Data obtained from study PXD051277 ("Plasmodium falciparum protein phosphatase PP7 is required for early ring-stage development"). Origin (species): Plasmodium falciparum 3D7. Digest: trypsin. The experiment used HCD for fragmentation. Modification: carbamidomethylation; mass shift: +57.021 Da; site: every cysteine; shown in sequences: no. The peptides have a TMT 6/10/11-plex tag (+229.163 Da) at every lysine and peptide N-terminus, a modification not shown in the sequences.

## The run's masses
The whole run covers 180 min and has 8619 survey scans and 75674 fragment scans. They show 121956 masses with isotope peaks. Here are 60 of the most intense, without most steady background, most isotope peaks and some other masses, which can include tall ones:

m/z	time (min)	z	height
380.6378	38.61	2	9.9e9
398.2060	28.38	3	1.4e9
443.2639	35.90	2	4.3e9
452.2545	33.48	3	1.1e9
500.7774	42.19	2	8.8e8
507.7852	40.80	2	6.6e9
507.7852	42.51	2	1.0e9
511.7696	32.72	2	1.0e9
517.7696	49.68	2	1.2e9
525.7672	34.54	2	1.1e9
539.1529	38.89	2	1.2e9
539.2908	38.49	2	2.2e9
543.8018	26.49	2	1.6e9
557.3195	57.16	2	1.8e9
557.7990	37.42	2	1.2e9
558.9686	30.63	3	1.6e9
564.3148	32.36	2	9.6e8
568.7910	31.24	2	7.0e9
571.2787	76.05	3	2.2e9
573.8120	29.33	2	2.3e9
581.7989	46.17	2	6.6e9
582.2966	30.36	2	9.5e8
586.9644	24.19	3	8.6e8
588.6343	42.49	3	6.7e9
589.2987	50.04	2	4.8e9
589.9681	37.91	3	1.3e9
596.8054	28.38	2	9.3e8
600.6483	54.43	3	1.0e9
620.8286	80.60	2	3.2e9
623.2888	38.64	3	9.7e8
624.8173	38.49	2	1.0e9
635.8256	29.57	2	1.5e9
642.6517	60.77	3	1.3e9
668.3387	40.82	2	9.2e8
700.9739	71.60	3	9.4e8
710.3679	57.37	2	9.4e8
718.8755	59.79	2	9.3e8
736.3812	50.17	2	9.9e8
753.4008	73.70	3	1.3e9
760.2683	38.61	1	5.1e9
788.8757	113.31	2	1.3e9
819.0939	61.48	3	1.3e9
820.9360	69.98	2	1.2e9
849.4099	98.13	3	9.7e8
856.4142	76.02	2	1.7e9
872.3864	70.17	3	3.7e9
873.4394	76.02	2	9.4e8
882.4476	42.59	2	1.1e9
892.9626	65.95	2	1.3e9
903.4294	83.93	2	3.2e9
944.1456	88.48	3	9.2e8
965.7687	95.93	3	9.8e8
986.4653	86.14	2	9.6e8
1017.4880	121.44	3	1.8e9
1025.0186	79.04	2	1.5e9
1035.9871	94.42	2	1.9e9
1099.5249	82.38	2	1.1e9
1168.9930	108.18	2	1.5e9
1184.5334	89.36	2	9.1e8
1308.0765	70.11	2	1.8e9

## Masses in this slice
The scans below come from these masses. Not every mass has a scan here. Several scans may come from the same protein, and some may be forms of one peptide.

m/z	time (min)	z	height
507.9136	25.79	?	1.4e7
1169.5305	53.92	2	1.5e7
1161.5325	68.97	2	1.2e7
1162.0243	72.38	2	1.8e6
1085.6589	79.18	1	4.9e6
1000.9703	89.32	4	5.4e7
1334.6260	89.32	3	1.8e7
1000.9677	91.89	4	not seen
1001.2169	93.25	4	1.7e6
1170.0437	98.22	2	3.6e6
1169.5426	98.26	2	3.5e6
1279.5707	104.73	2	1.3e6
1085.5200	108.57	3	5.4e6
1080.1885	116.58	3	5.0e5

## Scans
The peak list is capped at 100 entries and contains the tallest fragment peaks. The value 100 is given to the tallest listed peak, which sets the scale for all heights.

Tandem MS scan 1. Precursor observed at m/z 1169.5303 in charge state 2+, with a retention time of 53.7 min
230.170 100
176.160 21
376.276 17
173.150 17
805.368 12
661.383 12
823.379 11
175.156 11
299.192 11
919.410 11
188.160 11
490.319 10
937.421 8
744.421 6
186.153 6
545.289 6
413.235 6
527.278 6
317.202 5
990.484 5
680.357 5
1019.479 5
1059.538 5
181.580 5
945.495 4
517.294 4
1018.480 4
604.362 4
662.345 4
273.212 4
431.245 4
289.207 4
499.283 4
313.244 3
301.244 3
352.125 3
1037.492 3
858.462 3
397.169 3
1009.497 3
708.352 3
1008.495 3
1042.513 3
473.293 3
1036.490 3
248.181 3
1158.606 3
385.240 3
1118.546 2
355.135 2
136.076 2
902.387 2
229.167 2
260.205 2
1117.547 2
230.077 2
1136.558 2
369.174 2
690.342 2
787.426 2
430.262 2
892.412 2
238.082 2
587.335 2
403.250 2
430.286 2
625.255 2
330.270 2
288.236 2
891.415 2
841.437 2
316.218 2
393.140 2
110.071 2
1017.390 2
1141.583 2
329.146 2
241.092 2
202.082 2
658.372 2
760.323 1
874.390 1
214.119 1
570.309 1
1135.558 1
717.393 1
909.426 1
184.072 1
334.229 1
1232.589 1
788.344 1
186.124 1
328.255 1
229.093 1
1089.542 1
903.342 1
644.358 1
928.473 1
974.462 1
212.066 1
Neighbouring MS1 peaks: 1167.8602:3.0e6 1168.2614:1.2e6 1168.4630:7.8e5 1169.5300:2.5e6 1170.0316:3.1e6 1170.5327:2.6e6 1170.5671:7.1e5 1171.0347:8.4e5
Likeliest peptide: S[Phospho]NNYDNVVNSNM[Oxidation]GNNK - likely, 80%; or SNNYDNVVNS[Phospho]NM[Oxidation]GNNK - unlikely, 20%
What each peak is, assuming the first:
ion	m/z
Y immonium	136.076
cleaved tag	230.170
int(DNV)	329.146
a1	369.174
y1	376.276
int(NYD)	393.140
b1	397.169
b2-H3PO4	413.235
y2-NH3	473.293
y2	490.319
b3-H3PO4	527.278
y3-NH3	587.335
y3	604.362
b3	625.255
y4-NH3	644.358
y4	661.383
b4-H3PO4	690.342
y5-CH4SO	744.421
b5-H3PO4	805.368
y6-CH4SO	858.462
b5	903.342
b6-H3PO4	919.410
y7-CH4SO	945.495
y7	1009.497
b6	1017.390
b7-H3PO4	1018.480
b7-H3PO4 isotope	1019.479
y8-CH4SO	1059.538
b8-H3PO4	1117.547
b8-H3PO4 isotope	1118.546
y9-CH4SO	1158.606

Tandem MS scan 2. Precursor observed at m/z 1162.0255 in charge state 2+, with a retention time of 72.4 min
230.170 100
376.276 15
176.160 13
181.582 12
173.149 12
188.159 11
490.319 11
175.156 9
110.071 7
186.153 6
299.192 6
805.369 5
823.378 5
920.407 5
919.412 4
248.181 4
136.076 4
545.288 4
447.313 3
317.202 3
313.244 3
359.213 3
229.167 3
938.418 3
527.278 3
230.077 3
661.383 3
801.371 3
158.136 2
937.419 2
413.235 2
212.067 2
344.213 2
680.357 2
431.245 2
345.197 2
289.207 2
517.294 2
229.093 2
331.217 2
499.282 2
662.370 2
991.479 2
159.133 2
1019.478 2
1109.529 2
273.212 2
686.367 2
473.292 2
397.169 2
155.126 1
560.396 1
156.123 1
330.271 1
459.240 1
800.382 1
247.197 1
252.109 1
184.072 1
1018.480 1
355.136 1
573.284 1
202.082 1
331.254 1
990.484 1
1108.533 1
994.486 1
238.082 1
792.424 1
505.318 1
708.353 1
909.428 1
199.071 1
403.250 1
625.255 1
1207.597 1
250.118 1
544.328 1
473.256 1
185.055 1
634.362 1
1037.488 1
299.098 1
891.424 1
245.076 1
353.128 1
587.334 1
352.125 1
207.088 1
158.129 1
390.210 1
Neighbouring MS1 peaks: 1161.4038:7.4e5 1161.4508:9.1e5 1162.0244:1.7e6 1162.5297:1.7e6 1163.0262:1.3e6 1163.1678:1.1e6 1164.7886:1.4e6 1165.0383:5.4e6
Likeliest peptide: SNNYDNVVNS[Phospho]N[Deamidated]MGNNK - possible, 40%; or SNNYDNVVN[Deamidated]S[Phospho]NMGNNK - unlikely, 35%; or SNNYDN[Deamidated]VVNS[Phospho]NMGNNK - unlikely, 10%
What each peak is, assuming the first:
ion	m/z
Y immonium	136.076
cleaved tag	230.170
a1	289.207
b1	317.202
y1	376.276
a2	403.250
b2-H2O	413.235
b2	431.245
y2-NH3	473.292
y2	490.319
a3	517.294
b3-H2O	527.278
b3	545.288
y3-NH3	587.334
y4	661.383
a4	680.357
b4	708.353
y5	792.424
b5-H2O	805.369
b5	823.378
a6	909.428
b6-H2O	919.412
b6	937.419
b6 isotope	938.418
b7-H2O	1018.480

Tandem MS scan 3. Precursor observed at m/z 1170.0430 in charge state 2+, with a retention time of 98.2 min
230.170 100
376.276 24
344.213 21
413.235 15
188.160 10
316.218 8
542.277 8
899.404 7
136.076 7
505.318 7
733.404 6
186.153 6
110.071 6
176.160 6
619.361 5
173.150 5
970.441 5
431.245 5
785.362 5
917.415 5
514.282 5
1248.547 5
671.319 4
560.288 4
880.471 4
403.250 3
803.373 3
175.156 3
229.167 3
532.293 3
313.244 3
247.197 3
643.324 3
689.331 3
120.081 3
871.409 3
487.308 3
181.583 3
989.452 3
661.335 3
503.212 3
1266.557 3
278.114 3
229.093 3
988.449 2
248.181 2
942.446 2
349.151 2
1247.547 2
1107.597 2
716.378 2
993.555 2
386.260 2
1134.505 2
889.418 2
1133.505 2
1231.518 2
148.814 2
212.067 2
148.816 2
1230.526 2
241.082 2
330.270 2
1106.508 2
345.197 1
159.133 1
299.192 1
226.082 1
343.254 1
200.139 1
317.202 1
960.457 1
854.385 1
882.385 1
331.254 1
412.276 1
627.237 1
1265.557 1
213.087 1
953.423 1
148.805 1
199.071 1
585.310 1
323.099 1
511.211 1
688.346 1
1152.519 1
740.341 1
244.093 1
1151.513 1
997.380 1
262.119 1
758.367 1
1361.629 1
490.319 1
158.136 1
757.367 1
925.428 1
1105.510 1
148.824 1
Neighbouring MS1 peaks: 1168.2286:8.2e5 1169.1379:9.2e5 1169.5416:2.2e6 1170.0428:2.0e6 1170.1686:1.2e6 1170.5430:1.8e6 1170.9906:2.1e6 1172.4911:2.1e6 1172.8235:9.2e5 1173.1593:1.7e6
Likeliest peptide: NS[Phospho]EENNAYNLFNNEK as its M+1 isotope - probable, 95%
What each peak is:
ion	m/z
F immonium	120.081
Y immonium	136.076
cleaved tag	230.170
a1	316.218
b1	344.213
int(NAY)	349.151
y1	376.276
b2-H3PO4	413.235
y2-H2O	487.308
y2	505.318
b2	511.211
b3-H3PO4	542.277
y3	619.361
b4-H3PO4	671.319
y4-NH3	716.378
y4	733.404
b5-H3PO4	785.362
y5	880.471
b6-H3PO4	899.404
b7-H3PO4	970.441
y6	993.555
b6	997.380
y7	1107.597
b8-H3PO4	1133.505
b8-H3PO4 isotope	1134.505
b9-H3PO4	1247.547
b9-H3PO4 isotope	1248.547

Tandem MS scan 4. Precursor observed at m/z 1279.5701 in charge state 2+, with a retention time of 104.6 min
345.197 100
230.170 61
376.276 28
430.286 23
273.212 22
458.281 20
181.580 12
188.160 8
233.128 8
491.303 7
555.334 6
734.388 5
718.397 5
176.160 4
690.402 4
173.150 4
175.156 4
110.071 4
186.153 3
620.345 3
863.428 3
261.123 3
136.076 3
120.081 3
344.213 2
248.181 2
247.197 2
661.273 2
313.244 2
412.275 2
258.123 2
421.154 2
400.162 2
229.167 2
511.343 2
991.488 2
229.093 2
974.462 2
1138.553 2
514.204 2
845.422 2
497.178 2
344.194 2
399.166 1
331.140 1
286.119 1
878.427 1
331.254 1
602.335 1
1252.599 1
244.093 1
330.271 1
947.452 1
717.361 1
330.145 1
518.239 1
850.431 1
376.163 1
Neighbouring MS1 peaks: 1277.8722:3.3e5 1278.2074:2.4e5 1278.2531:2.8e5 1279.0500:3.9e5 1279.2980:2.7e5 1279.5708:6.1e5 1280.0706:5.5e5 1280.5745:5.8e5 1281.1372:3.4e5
Likeliest peptide: DIPYCS[Phospho]FNNFQENEDK - confident, 99%
What each peak is:
ion	m/z
F immonium	120.081
Y immonium	136.076
int(NN)	229.093
cleaved tag	230.170
int(PY-CO)	233.128
int(EN)	244.093
int(PY)	261.123
b1	345.197
int(FNN)	376.163
y1	376.276
int(PYC)	421.154
a2	430.286
b2	458.281
y2	491.303
b3	555.334
y3-H2O	602.335
y3	620.345
a4	690.402
y4-NH3	717.361
b4	718.397
y4	734.388
y5-H2O	845.422
a5	850.431
y5	863.428
b5	878.427
b6-H3PO4	947.452
y6-NH3	974.462
y6	991.488
y7	1138.553
y8	1252.599

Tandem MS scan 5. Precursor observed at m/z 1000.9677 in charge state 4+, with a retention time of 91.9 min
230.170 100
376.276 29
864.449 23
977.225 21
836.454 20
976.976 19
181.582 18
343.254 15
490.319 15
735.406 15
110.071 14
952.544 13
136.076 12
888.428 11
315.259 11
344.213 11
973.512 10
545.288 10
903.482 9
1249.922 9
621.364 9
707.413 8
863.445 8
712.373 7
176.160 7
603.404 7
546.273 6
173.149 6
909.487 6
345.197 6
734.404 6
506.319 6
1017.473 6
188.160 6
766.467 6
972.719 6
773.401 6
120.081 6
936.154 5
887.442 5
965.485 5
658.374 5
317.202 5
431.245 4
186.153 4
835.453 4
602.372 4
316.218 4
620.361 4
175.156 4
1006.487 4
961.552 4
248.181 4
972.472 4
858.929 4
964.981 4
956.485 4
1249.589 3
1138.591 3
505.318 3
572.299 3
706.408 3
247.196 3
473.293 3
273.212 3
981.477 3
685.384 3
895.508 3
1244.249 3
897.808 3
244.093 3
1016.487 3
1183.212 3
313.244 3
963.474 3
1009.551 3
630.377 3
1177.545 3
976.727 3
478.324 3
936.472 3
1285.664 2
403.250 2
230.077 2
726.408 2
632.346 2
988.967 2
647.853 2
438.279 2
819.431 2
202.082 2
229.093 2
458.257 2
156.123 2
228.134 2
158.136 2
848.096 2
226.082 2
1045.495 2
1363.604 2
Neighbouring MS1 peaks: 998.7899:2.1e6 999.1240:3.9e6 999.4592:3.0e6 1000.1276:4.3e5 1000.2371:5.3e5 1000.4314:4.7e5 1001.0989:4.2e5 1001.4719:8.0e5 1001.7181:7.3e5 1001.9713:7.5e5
Likeliest peptide: NSNINDEFS[Phospho]ETQLRDNVYEERENEYINK - possible, 60%; or NSNINDEFSET[Phospho]QLRDNVYEERENEYINK - unlikely, 35%
What each peak is, assuming the first:
ion	m/z
F immonium	120.081
Y immonium	136.076
cleaved tag	230.170
a1	316.218
b1	344.213
y1	376.276
a2	403.250
b2	431.245
y2-NH3	473.293
y2	490.319
b3	545.288
y3	603.404
a4	630.377
y8++	647.853
b4	658.374
y9++	712.373
y4	766.467
y18+++	848.096
b6	887.442
y5	895.508
y13++	964.981
y13++ isotope	965.485
y6	1009.551
b7	1016.487
y7	1138.591

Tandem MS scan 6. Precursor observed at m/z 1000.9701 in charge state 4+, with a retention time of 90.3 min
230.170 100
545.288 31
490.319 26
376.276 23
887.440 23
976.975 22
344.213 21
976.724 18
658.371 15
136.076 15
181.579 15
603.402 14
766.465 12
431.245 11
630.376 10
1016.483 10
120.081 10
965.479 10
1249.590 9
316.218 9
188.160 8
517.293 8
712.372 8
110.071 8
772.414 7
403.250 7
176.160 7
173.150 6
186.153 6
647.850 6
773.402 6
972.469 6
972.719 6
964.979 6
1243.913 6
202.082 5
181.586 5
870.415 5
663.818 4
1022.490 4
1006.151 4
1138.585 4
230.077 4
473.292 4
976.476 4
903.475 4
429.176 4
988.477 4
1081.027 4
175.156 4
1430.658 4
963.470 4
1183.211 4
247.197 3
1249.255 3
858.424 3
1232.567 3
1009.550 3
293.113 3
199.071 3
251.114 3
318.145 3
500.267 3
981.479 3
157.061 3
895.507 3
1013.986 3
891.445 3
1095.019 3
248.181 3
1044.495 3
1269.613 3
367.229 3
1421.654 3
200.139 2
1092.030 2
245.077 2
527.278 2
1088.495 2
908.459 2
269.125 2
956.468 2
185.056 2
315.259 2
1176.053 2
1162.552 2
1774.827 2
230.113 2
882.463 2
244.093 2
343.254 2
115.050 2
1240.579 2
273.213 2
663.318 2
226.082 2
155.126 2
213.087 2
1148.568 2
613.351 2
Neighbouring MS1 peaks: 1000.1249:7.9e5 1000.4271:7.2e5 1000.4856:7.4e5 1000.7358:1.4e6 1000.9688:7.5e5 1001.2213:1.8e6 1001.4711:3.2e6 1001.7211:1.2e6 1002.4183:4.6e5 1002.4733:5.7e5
Likeliest peptide: NSNINDEFS[Phospho]ETQLRDNVYEERENEYINK - likely, 65%; or NSNINDEFSET[Phospho]QLRDNVYEERENEYINK - unlikely, 30%
What each peak is, assuming the first:
ion	m/z
F immonium	120.081
Y immonium	136.076
int(SN)	202.082
int(EN-H2O)	226.082
int(ND)	230.077
int(TQ)	230.113
cleaved tag	230.170
int(EN)	244.093
int(DE)	245.077
int(YE)	293.113
a1	316.218
b1	344.213
y1	376.276
a2	403.250
b2	431.245
y2-NH3	473.292
y2	490.319
a3	517.293
b3-H2O	527.278
b3	545.288
y3	603.402
a4	630.376
y8++	647.850
b4	658.371
y9++	712.372
y4	766.465
b5	772.414
y11++	858.424
b6-NH3	870.415
b6	887.440
y5	895.507
y13-NH3++	956.468
y13++	964.979
y13++ isotope	965.479
precursor-H3PO4++++	976.476
precursor-H3PO4++++ isotope	976.724
precursor-H3PO4++++ 2nd isotope	976.975
y6	1009.550
y14-NH3++	1013.986
b7	1016.483
y14++	1022.490
y15-NH3++	1092.030
y7	1138.585
y16-NH3++	1148.568
b18-H3PO4++	1176.053
b9-H3PO4	1232.567
b19-H3PO4++	1240.579

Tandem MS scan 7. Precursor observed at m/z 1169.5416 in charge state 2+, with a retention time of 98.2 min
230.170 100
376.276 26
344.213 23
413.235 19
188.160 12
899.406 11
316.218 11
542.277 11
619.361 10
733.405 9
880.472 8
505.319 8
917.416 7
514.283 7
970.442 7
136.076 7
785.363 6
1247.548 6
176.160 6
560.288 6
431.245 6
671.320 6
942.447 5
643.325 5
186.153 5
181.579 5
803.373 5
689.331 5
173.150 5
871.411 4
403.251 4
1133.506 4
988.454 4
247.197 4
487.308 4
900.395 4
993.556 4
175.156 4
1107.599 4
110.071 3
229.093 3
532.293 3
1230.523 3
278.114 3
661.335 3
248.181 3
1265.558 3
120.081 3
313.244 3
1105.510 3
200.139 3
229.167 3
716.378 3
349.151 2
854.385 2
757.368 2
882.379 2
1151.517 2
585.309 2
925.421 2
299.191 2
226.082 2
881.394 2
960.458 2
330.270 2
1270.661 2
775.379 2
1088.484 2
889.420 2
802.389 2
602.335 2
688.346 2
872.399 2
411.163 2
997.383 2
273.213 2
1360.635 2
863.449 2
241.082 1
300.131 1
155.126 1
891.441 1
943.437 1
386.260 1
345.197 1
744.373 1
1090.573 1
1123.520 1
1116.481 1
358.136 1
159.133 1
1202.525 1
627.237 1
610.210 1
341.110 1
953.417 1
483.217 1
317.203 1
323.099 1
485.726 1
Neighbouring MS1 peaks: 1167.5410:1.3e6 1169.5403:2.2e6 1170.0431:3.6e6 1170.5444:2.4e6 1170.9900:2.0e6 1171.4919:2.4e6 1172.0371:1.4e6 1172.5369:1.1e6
Likeliest peptide: NS[Phospho]EENNAYNLFNNEK - confident, 98%
What each peak is:
ion	m/z
F immonium	120.081
Y immonium	136.076
cleaved tag	230.170
int(NNA)	300.131
a1	316.218
b1	344.213
int(NAY)	349.151
int(ENN)	358.136
y1	376.276
b2-H3PO4	413.235
a2	483.217
y2-H2O	487.308
y2	505.319
b3-H3PO4	542.277
y3-NH3	602.335
y3	619.361
b4-H3PO4	671.320
y4-NH3	716.378
y4	733.405
b5-H3PO4	785.363
y5-NH3	863.449
y5	880.472
b6-H3PO4	899.406
b7-H3PO4	970.442
y6	993.556
b6	997.383
y7-NH3	1090.573
y7	1107.599
b8-H3PO4	1133.506
b9-H3PO4	1247.548
y8	1270.661
b10-H3PO4	1360.635

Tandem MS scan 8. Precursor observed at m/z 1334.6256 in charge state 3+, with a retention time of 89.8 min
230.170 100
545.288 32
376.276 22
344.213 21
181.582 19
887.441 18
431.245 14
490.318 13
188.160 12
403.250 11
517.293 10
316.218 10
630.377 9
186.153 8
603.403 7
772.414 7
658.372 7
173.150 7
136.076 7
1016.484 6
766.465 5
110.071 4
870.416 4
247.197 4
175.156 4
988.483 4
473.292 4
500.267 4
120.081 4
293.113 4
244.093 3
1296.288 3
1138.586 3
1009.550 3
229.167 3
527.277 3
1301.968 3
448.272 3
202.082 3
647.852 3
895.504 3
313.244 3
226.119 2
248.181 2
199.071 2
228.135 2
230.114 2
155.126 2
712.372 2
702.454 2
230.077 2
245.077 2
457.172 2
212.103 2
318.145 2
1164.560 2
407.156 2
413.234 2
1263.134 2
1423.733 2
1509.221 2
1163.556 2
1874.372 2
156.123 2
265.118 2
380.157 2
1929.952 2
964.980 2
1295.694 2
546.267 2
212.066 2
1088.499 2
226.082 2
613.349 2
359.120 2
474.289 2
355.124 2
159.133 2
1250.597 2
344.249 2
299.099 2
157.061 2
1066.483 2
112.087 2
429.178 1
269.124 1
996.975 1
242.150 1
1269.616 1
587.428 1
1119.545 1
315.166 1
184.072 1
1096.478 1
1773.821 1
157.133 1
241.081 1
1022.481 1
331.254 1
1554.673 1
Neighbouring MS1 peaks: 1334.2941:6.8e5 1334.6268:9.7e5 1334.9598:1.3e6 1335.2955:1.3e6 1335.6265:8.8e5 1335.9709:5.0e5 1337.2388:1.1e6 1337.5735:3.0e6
Likeliest peptide: NSNINDEFSET[Phospho]QLRDNVYEERENEYINK as its M+1 isotope - possible, 45%; or NSNINDEFS[Phospho]ETQLRDNVYEERENEYINK as its M+1 isotope - unlikely, 25%; or NSNINDEFSETQLRDNVY[Phospho]EERENEYINK as its M+1 isotope - unlikely, 15%; or NSNINDEFSET[Phospho]QLRDN[Deamidated]VYEERENEYINK - unlikely, 5%
What each peak is, assuming the first:
ion	m/z
R-NH3 immonium	112.087
F immonium	120.081
Y immonium	136.076
int(SN-H2O)	184.072
int(SN)	202.082
int(EN-H2O)	226.082
int(NI)	228.135
int(ND)	230.077
cleaved tag	230.170
int(QL)	242.150
int(EN)	244.093
int(DE)	245.077
int(YE-CO)	265.118
int(YE)	293.113
int(SNI)	315.166
a1	316.218
b1	344.213
int(NDE)	359.120
y1	376.276
a2	403.250
int(NEY)	407.156
b2-H2O	413.234
b2	431.245
y2-NH3	473.292
y2	490.318
a3	517.293
b3-H2O	527.277
b3	545.288
y3	603.403
a4	630.377
y8++	647.852
b4	658.372
y9++	712.372
y4	766.465
b5	772.414
b6-NH3	870.416
b6	887.441
y5	895.504
y13++	964.980
a7	988.483
y6	1009.550
b7	1016.484
y7	1138.586
b8	1163.556
b8 isotope	1164.560
y9	1423.733

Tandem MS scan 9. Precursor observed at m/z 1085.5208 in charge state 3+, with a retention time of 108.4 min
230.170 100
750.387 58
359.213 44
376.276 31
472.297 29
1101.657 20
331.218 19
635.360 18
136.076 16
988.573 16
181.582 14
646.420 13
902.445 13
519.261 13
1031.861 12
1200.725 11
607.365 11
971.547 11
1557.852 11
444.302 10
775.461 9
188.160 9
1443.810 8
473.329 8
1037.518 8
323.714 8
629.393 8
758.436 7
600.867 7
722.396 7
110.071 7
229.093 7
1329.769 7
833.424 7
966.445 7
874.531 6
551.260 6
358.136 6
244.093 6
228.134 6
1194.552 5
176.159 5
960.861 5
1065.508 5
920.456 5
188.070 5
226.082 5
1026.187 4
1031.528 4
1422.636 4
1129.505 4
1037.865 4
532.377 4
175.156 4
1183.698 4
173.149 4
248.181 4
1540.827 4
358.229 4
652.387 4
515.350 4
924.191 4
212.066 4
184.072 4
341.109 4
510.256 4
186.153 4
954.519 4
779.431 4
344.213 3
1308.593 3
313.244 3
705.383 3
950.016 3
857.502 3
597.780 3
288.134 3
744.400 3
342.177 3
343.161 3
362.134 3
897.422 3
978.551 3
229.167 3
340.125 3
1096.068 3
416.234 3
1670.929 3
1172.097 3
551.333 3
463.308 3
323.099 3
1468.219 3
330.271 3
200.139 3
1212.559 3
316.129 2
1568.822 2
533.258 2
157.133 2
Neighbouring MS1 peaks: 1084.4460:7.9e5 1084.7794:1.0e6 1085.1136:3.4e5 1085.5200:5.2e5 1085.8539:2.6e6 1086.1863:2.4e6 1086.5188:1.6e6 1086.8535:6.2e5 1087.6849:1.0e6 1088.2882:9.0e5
Likeliest peptide: ELYDM[Oxidation]S[Phospho]YENNLNNEVLNVENRK - confident, 98%
What each peak is:
ion	m/z
Y immonium	136.076
int(NL-CO)	200.139
int(EN-H2O)	226.082
int(NL)	228.134
int(NN)	229.093
cleaved tag	230.170
int(EN)	244.093
y3++	323.714
a1	331.218
int(ENN-H2O)	340.125
int(NNL)	342.177
int(NEV)	343.161
int(ENN)	358.136
b1	359.213
y1	376.276
a2	444.302
b2	472.297
y2-NH3	515.350
y2	532.377
y7++	551.333
y8++	600.867
a3	607.365
y3-NH3	629.393
b3	635.360
y3	646.420
a4	722.396
b4	750.387
y4-NH3	758.436
y4	775.461
y11++	779.431
b5-CH4SO	833.424
y5-NH3	857.502
y5	874.531
b5	897.422
y14++	950.016
b6-H3PO4	966.445
y6-NH3	971.547
y6	988.573
y16++	1096.068
y7	1101.657
b7-H3PO4	1129.505
y8-NH3	1183.698
y8	1200.725
y9	1329.769
y10	1443.810
y11-NH3	1540.827
y11	1557.852
y12	1670.929

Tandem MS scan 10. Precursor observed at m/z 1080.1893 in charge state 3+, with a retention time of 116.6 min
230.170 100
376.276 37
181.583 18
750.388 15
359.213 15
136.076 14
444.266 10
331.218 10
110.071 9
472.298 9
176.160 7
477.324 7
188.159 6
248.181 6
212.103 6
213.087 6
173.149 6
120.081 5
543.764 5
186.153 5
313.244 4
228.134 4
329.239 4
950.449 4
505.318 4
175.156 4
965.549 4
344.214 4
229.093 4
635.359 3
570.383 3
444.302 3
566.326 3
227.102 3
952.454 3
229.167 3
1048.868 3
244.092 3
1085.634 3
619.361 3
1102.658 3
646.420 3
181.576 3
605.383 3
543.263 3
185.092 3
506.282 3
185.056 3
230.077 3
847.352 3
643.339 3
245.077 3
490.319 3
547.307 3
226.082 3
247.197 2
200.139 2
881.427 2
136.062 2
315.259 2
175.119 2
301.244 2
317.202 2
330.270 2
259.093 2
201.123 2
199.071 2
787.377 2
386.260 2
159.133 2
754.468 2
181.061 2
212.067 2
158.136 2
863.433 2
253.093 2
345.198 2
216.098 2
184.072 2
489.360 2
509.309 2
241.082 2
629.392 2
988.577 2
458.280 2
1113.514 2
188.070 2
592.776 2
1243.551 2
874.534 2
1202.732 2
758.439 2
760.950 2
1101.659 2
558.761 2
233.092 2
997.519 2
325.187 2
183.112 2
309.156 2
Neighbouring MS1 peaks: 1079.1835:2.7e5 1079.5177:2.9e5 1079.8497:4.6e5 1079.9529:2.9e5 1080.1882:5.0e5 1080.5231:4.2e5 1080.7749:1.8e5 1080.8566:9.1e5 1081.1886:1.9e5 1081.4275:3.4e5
Relative to scan 9, this peptide measures about 15.99 Da lighter. The peaks in common include that scan's b2, b3, b4, y1, y3, y5, y6 and y7. Moved by the same mass: that scan's b5 to 881.427.
Likeliest peptide: ELYDMS[Phospho]YENNLNNEVLNVENRK - probable, 95%
What each peak is:
ion	m/z
Y immonium	136.076
cleaved tag	230.170
a1	331.218
b1	359.213
y1	376.276
a2	444.302
b2	472.298
y3-NH3	629.392
b3	635.359
y3	646.420
b4	750.388
y4-NH3	758.439
y5	874.534
b5	881.427
b6-H3PO4	950.449
y6	988.577
y7	1101.659
b7-H3PO4	1113.514

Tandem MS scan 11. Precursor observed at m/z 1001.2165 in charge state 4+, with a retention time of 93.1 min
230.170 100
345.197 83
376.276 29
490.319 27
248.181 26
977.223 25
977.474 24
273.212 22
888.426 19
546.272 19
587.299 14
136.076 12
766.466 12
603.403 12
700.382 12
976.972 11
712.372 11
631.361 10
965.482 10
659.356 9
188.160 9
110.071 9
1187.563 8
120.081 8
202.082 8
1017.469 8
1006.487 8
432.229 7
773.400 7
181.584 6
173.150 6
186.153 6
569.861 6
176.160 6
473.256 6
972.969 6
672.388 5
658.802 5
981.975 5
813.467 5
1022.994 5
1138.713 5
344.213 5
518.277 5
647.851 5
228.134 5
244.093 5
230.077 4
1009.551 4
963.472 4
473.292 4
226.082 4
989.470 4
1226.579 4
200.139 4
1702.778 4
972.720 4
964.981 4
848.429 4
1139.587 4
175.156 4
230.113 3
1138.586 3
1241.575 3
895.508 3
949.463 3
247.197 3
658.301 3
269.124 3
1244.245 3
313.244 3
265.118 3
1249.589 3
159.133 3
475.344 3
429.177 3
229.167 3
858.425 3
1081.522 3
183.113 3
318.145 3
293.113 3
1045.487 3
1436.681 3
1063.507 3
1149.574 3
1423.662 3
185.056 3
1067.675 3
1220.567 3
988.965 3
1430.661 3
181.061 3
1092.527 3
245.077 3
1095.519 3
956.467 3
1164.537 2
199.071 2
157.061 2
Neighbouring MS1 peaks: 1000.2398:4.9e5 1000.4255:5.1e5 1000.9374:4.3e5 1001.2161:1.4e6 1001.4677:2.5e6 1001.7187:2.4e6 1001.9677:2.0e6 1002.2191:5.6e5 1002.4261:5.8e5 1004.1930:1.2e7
Likeliest peptide: NS[Phospho]NINDEFSETQLRDN[Deamidated]VYEERENEYINK - unlikely, 25%; or NS[Phospho]NIN[Deamidated]DEFSETQLRDNVYEERENEYINK - unlikely, 25%; or NS[Phospho]N[Deamidated]INDEFSETQLRDNVYEERENEYINK - unlikely, 20%; or N[Deamidated]S[Phospho]NINDEFSETQLRDNVYEERENEYINK - unlikely, 10%
What each peak is, assuming the first:
ion	m/z
F immonium	120.081
Y immonium	136.076
cleaved tag	230.170
b1	344.213
y1	376.276
y2-NH3	473.292
y2	490.319
y3	603.403
y8++	647.851
y9++	712.372
y4	766.466
y18+++	848.429
y11++	858.425
y5	895.508
y13-H2O++	956.467
y13++	965.482
y6	1009.551
y14++	1022.994
b16-H3PO4++	1045.487
y15-NH3++	1092.527
y7	1138.586
y7 isotope	1139.587

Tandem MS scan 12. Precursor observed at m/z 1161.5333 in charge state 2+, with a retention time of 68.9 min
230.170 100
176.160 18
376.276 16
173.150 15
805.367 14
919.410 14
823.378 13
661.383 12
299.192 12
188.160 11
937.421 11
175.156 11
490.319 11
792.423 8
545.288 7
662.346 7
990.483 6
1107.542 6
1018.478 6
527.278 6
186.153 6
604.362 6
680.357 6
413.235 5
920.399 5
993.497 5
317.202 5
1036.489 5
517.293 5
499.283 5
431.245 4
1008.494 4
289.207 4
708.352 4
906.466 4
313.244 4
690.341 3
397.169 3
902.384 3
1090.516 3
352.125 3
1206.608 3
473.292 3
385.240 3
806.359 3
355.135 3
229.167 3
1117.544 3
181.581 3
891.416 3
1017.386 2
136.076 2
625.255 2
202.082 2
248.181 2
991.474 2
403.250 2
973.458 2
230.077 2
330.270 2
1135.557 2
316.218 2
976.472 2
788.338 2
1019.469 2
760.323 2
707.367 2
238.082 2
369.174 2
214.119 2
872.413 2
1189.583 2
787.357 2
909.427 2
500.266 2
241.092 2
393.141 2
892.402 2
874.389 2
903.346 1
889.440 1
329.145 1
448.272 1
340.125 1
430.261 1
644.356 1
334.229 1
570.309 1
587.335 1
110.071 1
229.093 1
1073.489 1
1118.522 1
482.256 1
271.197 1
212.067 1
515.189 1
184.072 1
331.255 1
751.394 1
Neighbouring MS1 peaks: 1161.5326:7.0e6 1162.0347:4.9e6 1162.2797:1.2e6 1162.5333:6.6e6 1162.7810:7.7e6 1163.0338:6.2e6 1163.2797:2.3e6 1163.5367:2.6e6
Likeliest peptide: S[Phospho]NNYDNVVNSNMGNNK - confident, 99%
What each peak is:
ion	m/z
Y immonium	136.076
cleaved tag	230.170
int(DNV)	329.145
a1	369.174
y1	376.276
int(NYD)	393.141
b1	397.169
b2-H3PO4	413.235
y2-NH3	473.292
y2	490.319
b3-H3PO4	527.278
y3-NH3	587.335
y3	604.362
b3	625.255
y4-NH3	644.356
y4	661.383
b4-H3PO4	690.341
y5	792.423
b5-H3PO4	805.367
y6-NH3	889.440
b5	903.346
y6	906.466
b6-H3PO4	919.410
y7-NH3	976.472
y7	993.497
b6	1017.386
b7-H3PO4	1018.478
y8-NH3	1090.516
y8	1107.542
b8-H3PO4	1117.544
y9-NH3	1189.583
y9	1206.608

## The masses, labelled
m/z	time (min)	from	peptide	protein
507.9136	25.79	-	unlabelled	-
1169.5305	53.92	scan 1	S[Phospho]NNYDNVVNSNM[Oxidation]GNNK (site uncertain)	Transporter, putative (O97238)
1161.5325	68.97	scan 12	S[Phospho]NNYDNVVNSNMGNNK	Transporter, putative (O97238)
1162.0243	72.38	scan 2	SNNYDNVVNS[Phospho]N[Deamidated]MGNNK (uncertain)	Transporter, putative (O97238)
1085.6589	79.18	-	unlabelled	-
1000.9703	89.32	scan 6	NSNINDEFS[Phospho]ETQLRDNVYEERENEYINK (site uncertain)	Transporter, putative (O97238)
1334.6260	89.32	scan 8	NSNINDEFSET[Phospho]QLRDNVYEERENEYINK as its M+1 isotope (modification uncertain)	Transporter, putative (O97238)
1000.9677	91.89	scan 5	NSNINDEFS[Phospho]ETQLRDNVYEERENEYINK (site uncertain)	Transporter, putative (O97238)
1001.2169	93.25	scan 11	NS[Phospho]NINDEFSETQLRDN[Deamidated]VYEERENEYINK (only a guess)	Transporter, putative (O97238), if the peptide is right
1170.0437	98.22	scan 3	NS[Phospho]EENNAYNLFNNEK as its M+1 isotope	Transporter, putative (O97238)
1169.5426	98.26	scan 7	NS[Phospho]EENNAYNLFNNEK	Transporter, putative (O97238)
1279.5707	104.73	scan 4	DIPYCS[Phospho]FNNFQENEDK	Transporter, putative (O97238)
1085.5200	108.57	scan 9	ELYDM[Oxidation]S[Phospho]YENNLNNEVLNVENRK	Transporter, putative (O97238)
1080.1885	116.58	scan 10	ELYDMS[Phospho]YENNLNNEVLNVENRK	Transporter, putative (O97238)

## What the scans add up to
- Scans 1, 2, 3, 4, 5, 6, 7, 8, 9, 10 and 12: 5 peptides of Transporter, putative (PF3D7_0305300, O97238). These scans cover residues 23-50, 146-167, 170-185, 240-255 and 274-288 of its 956 residues. Scan 11 may belong here too.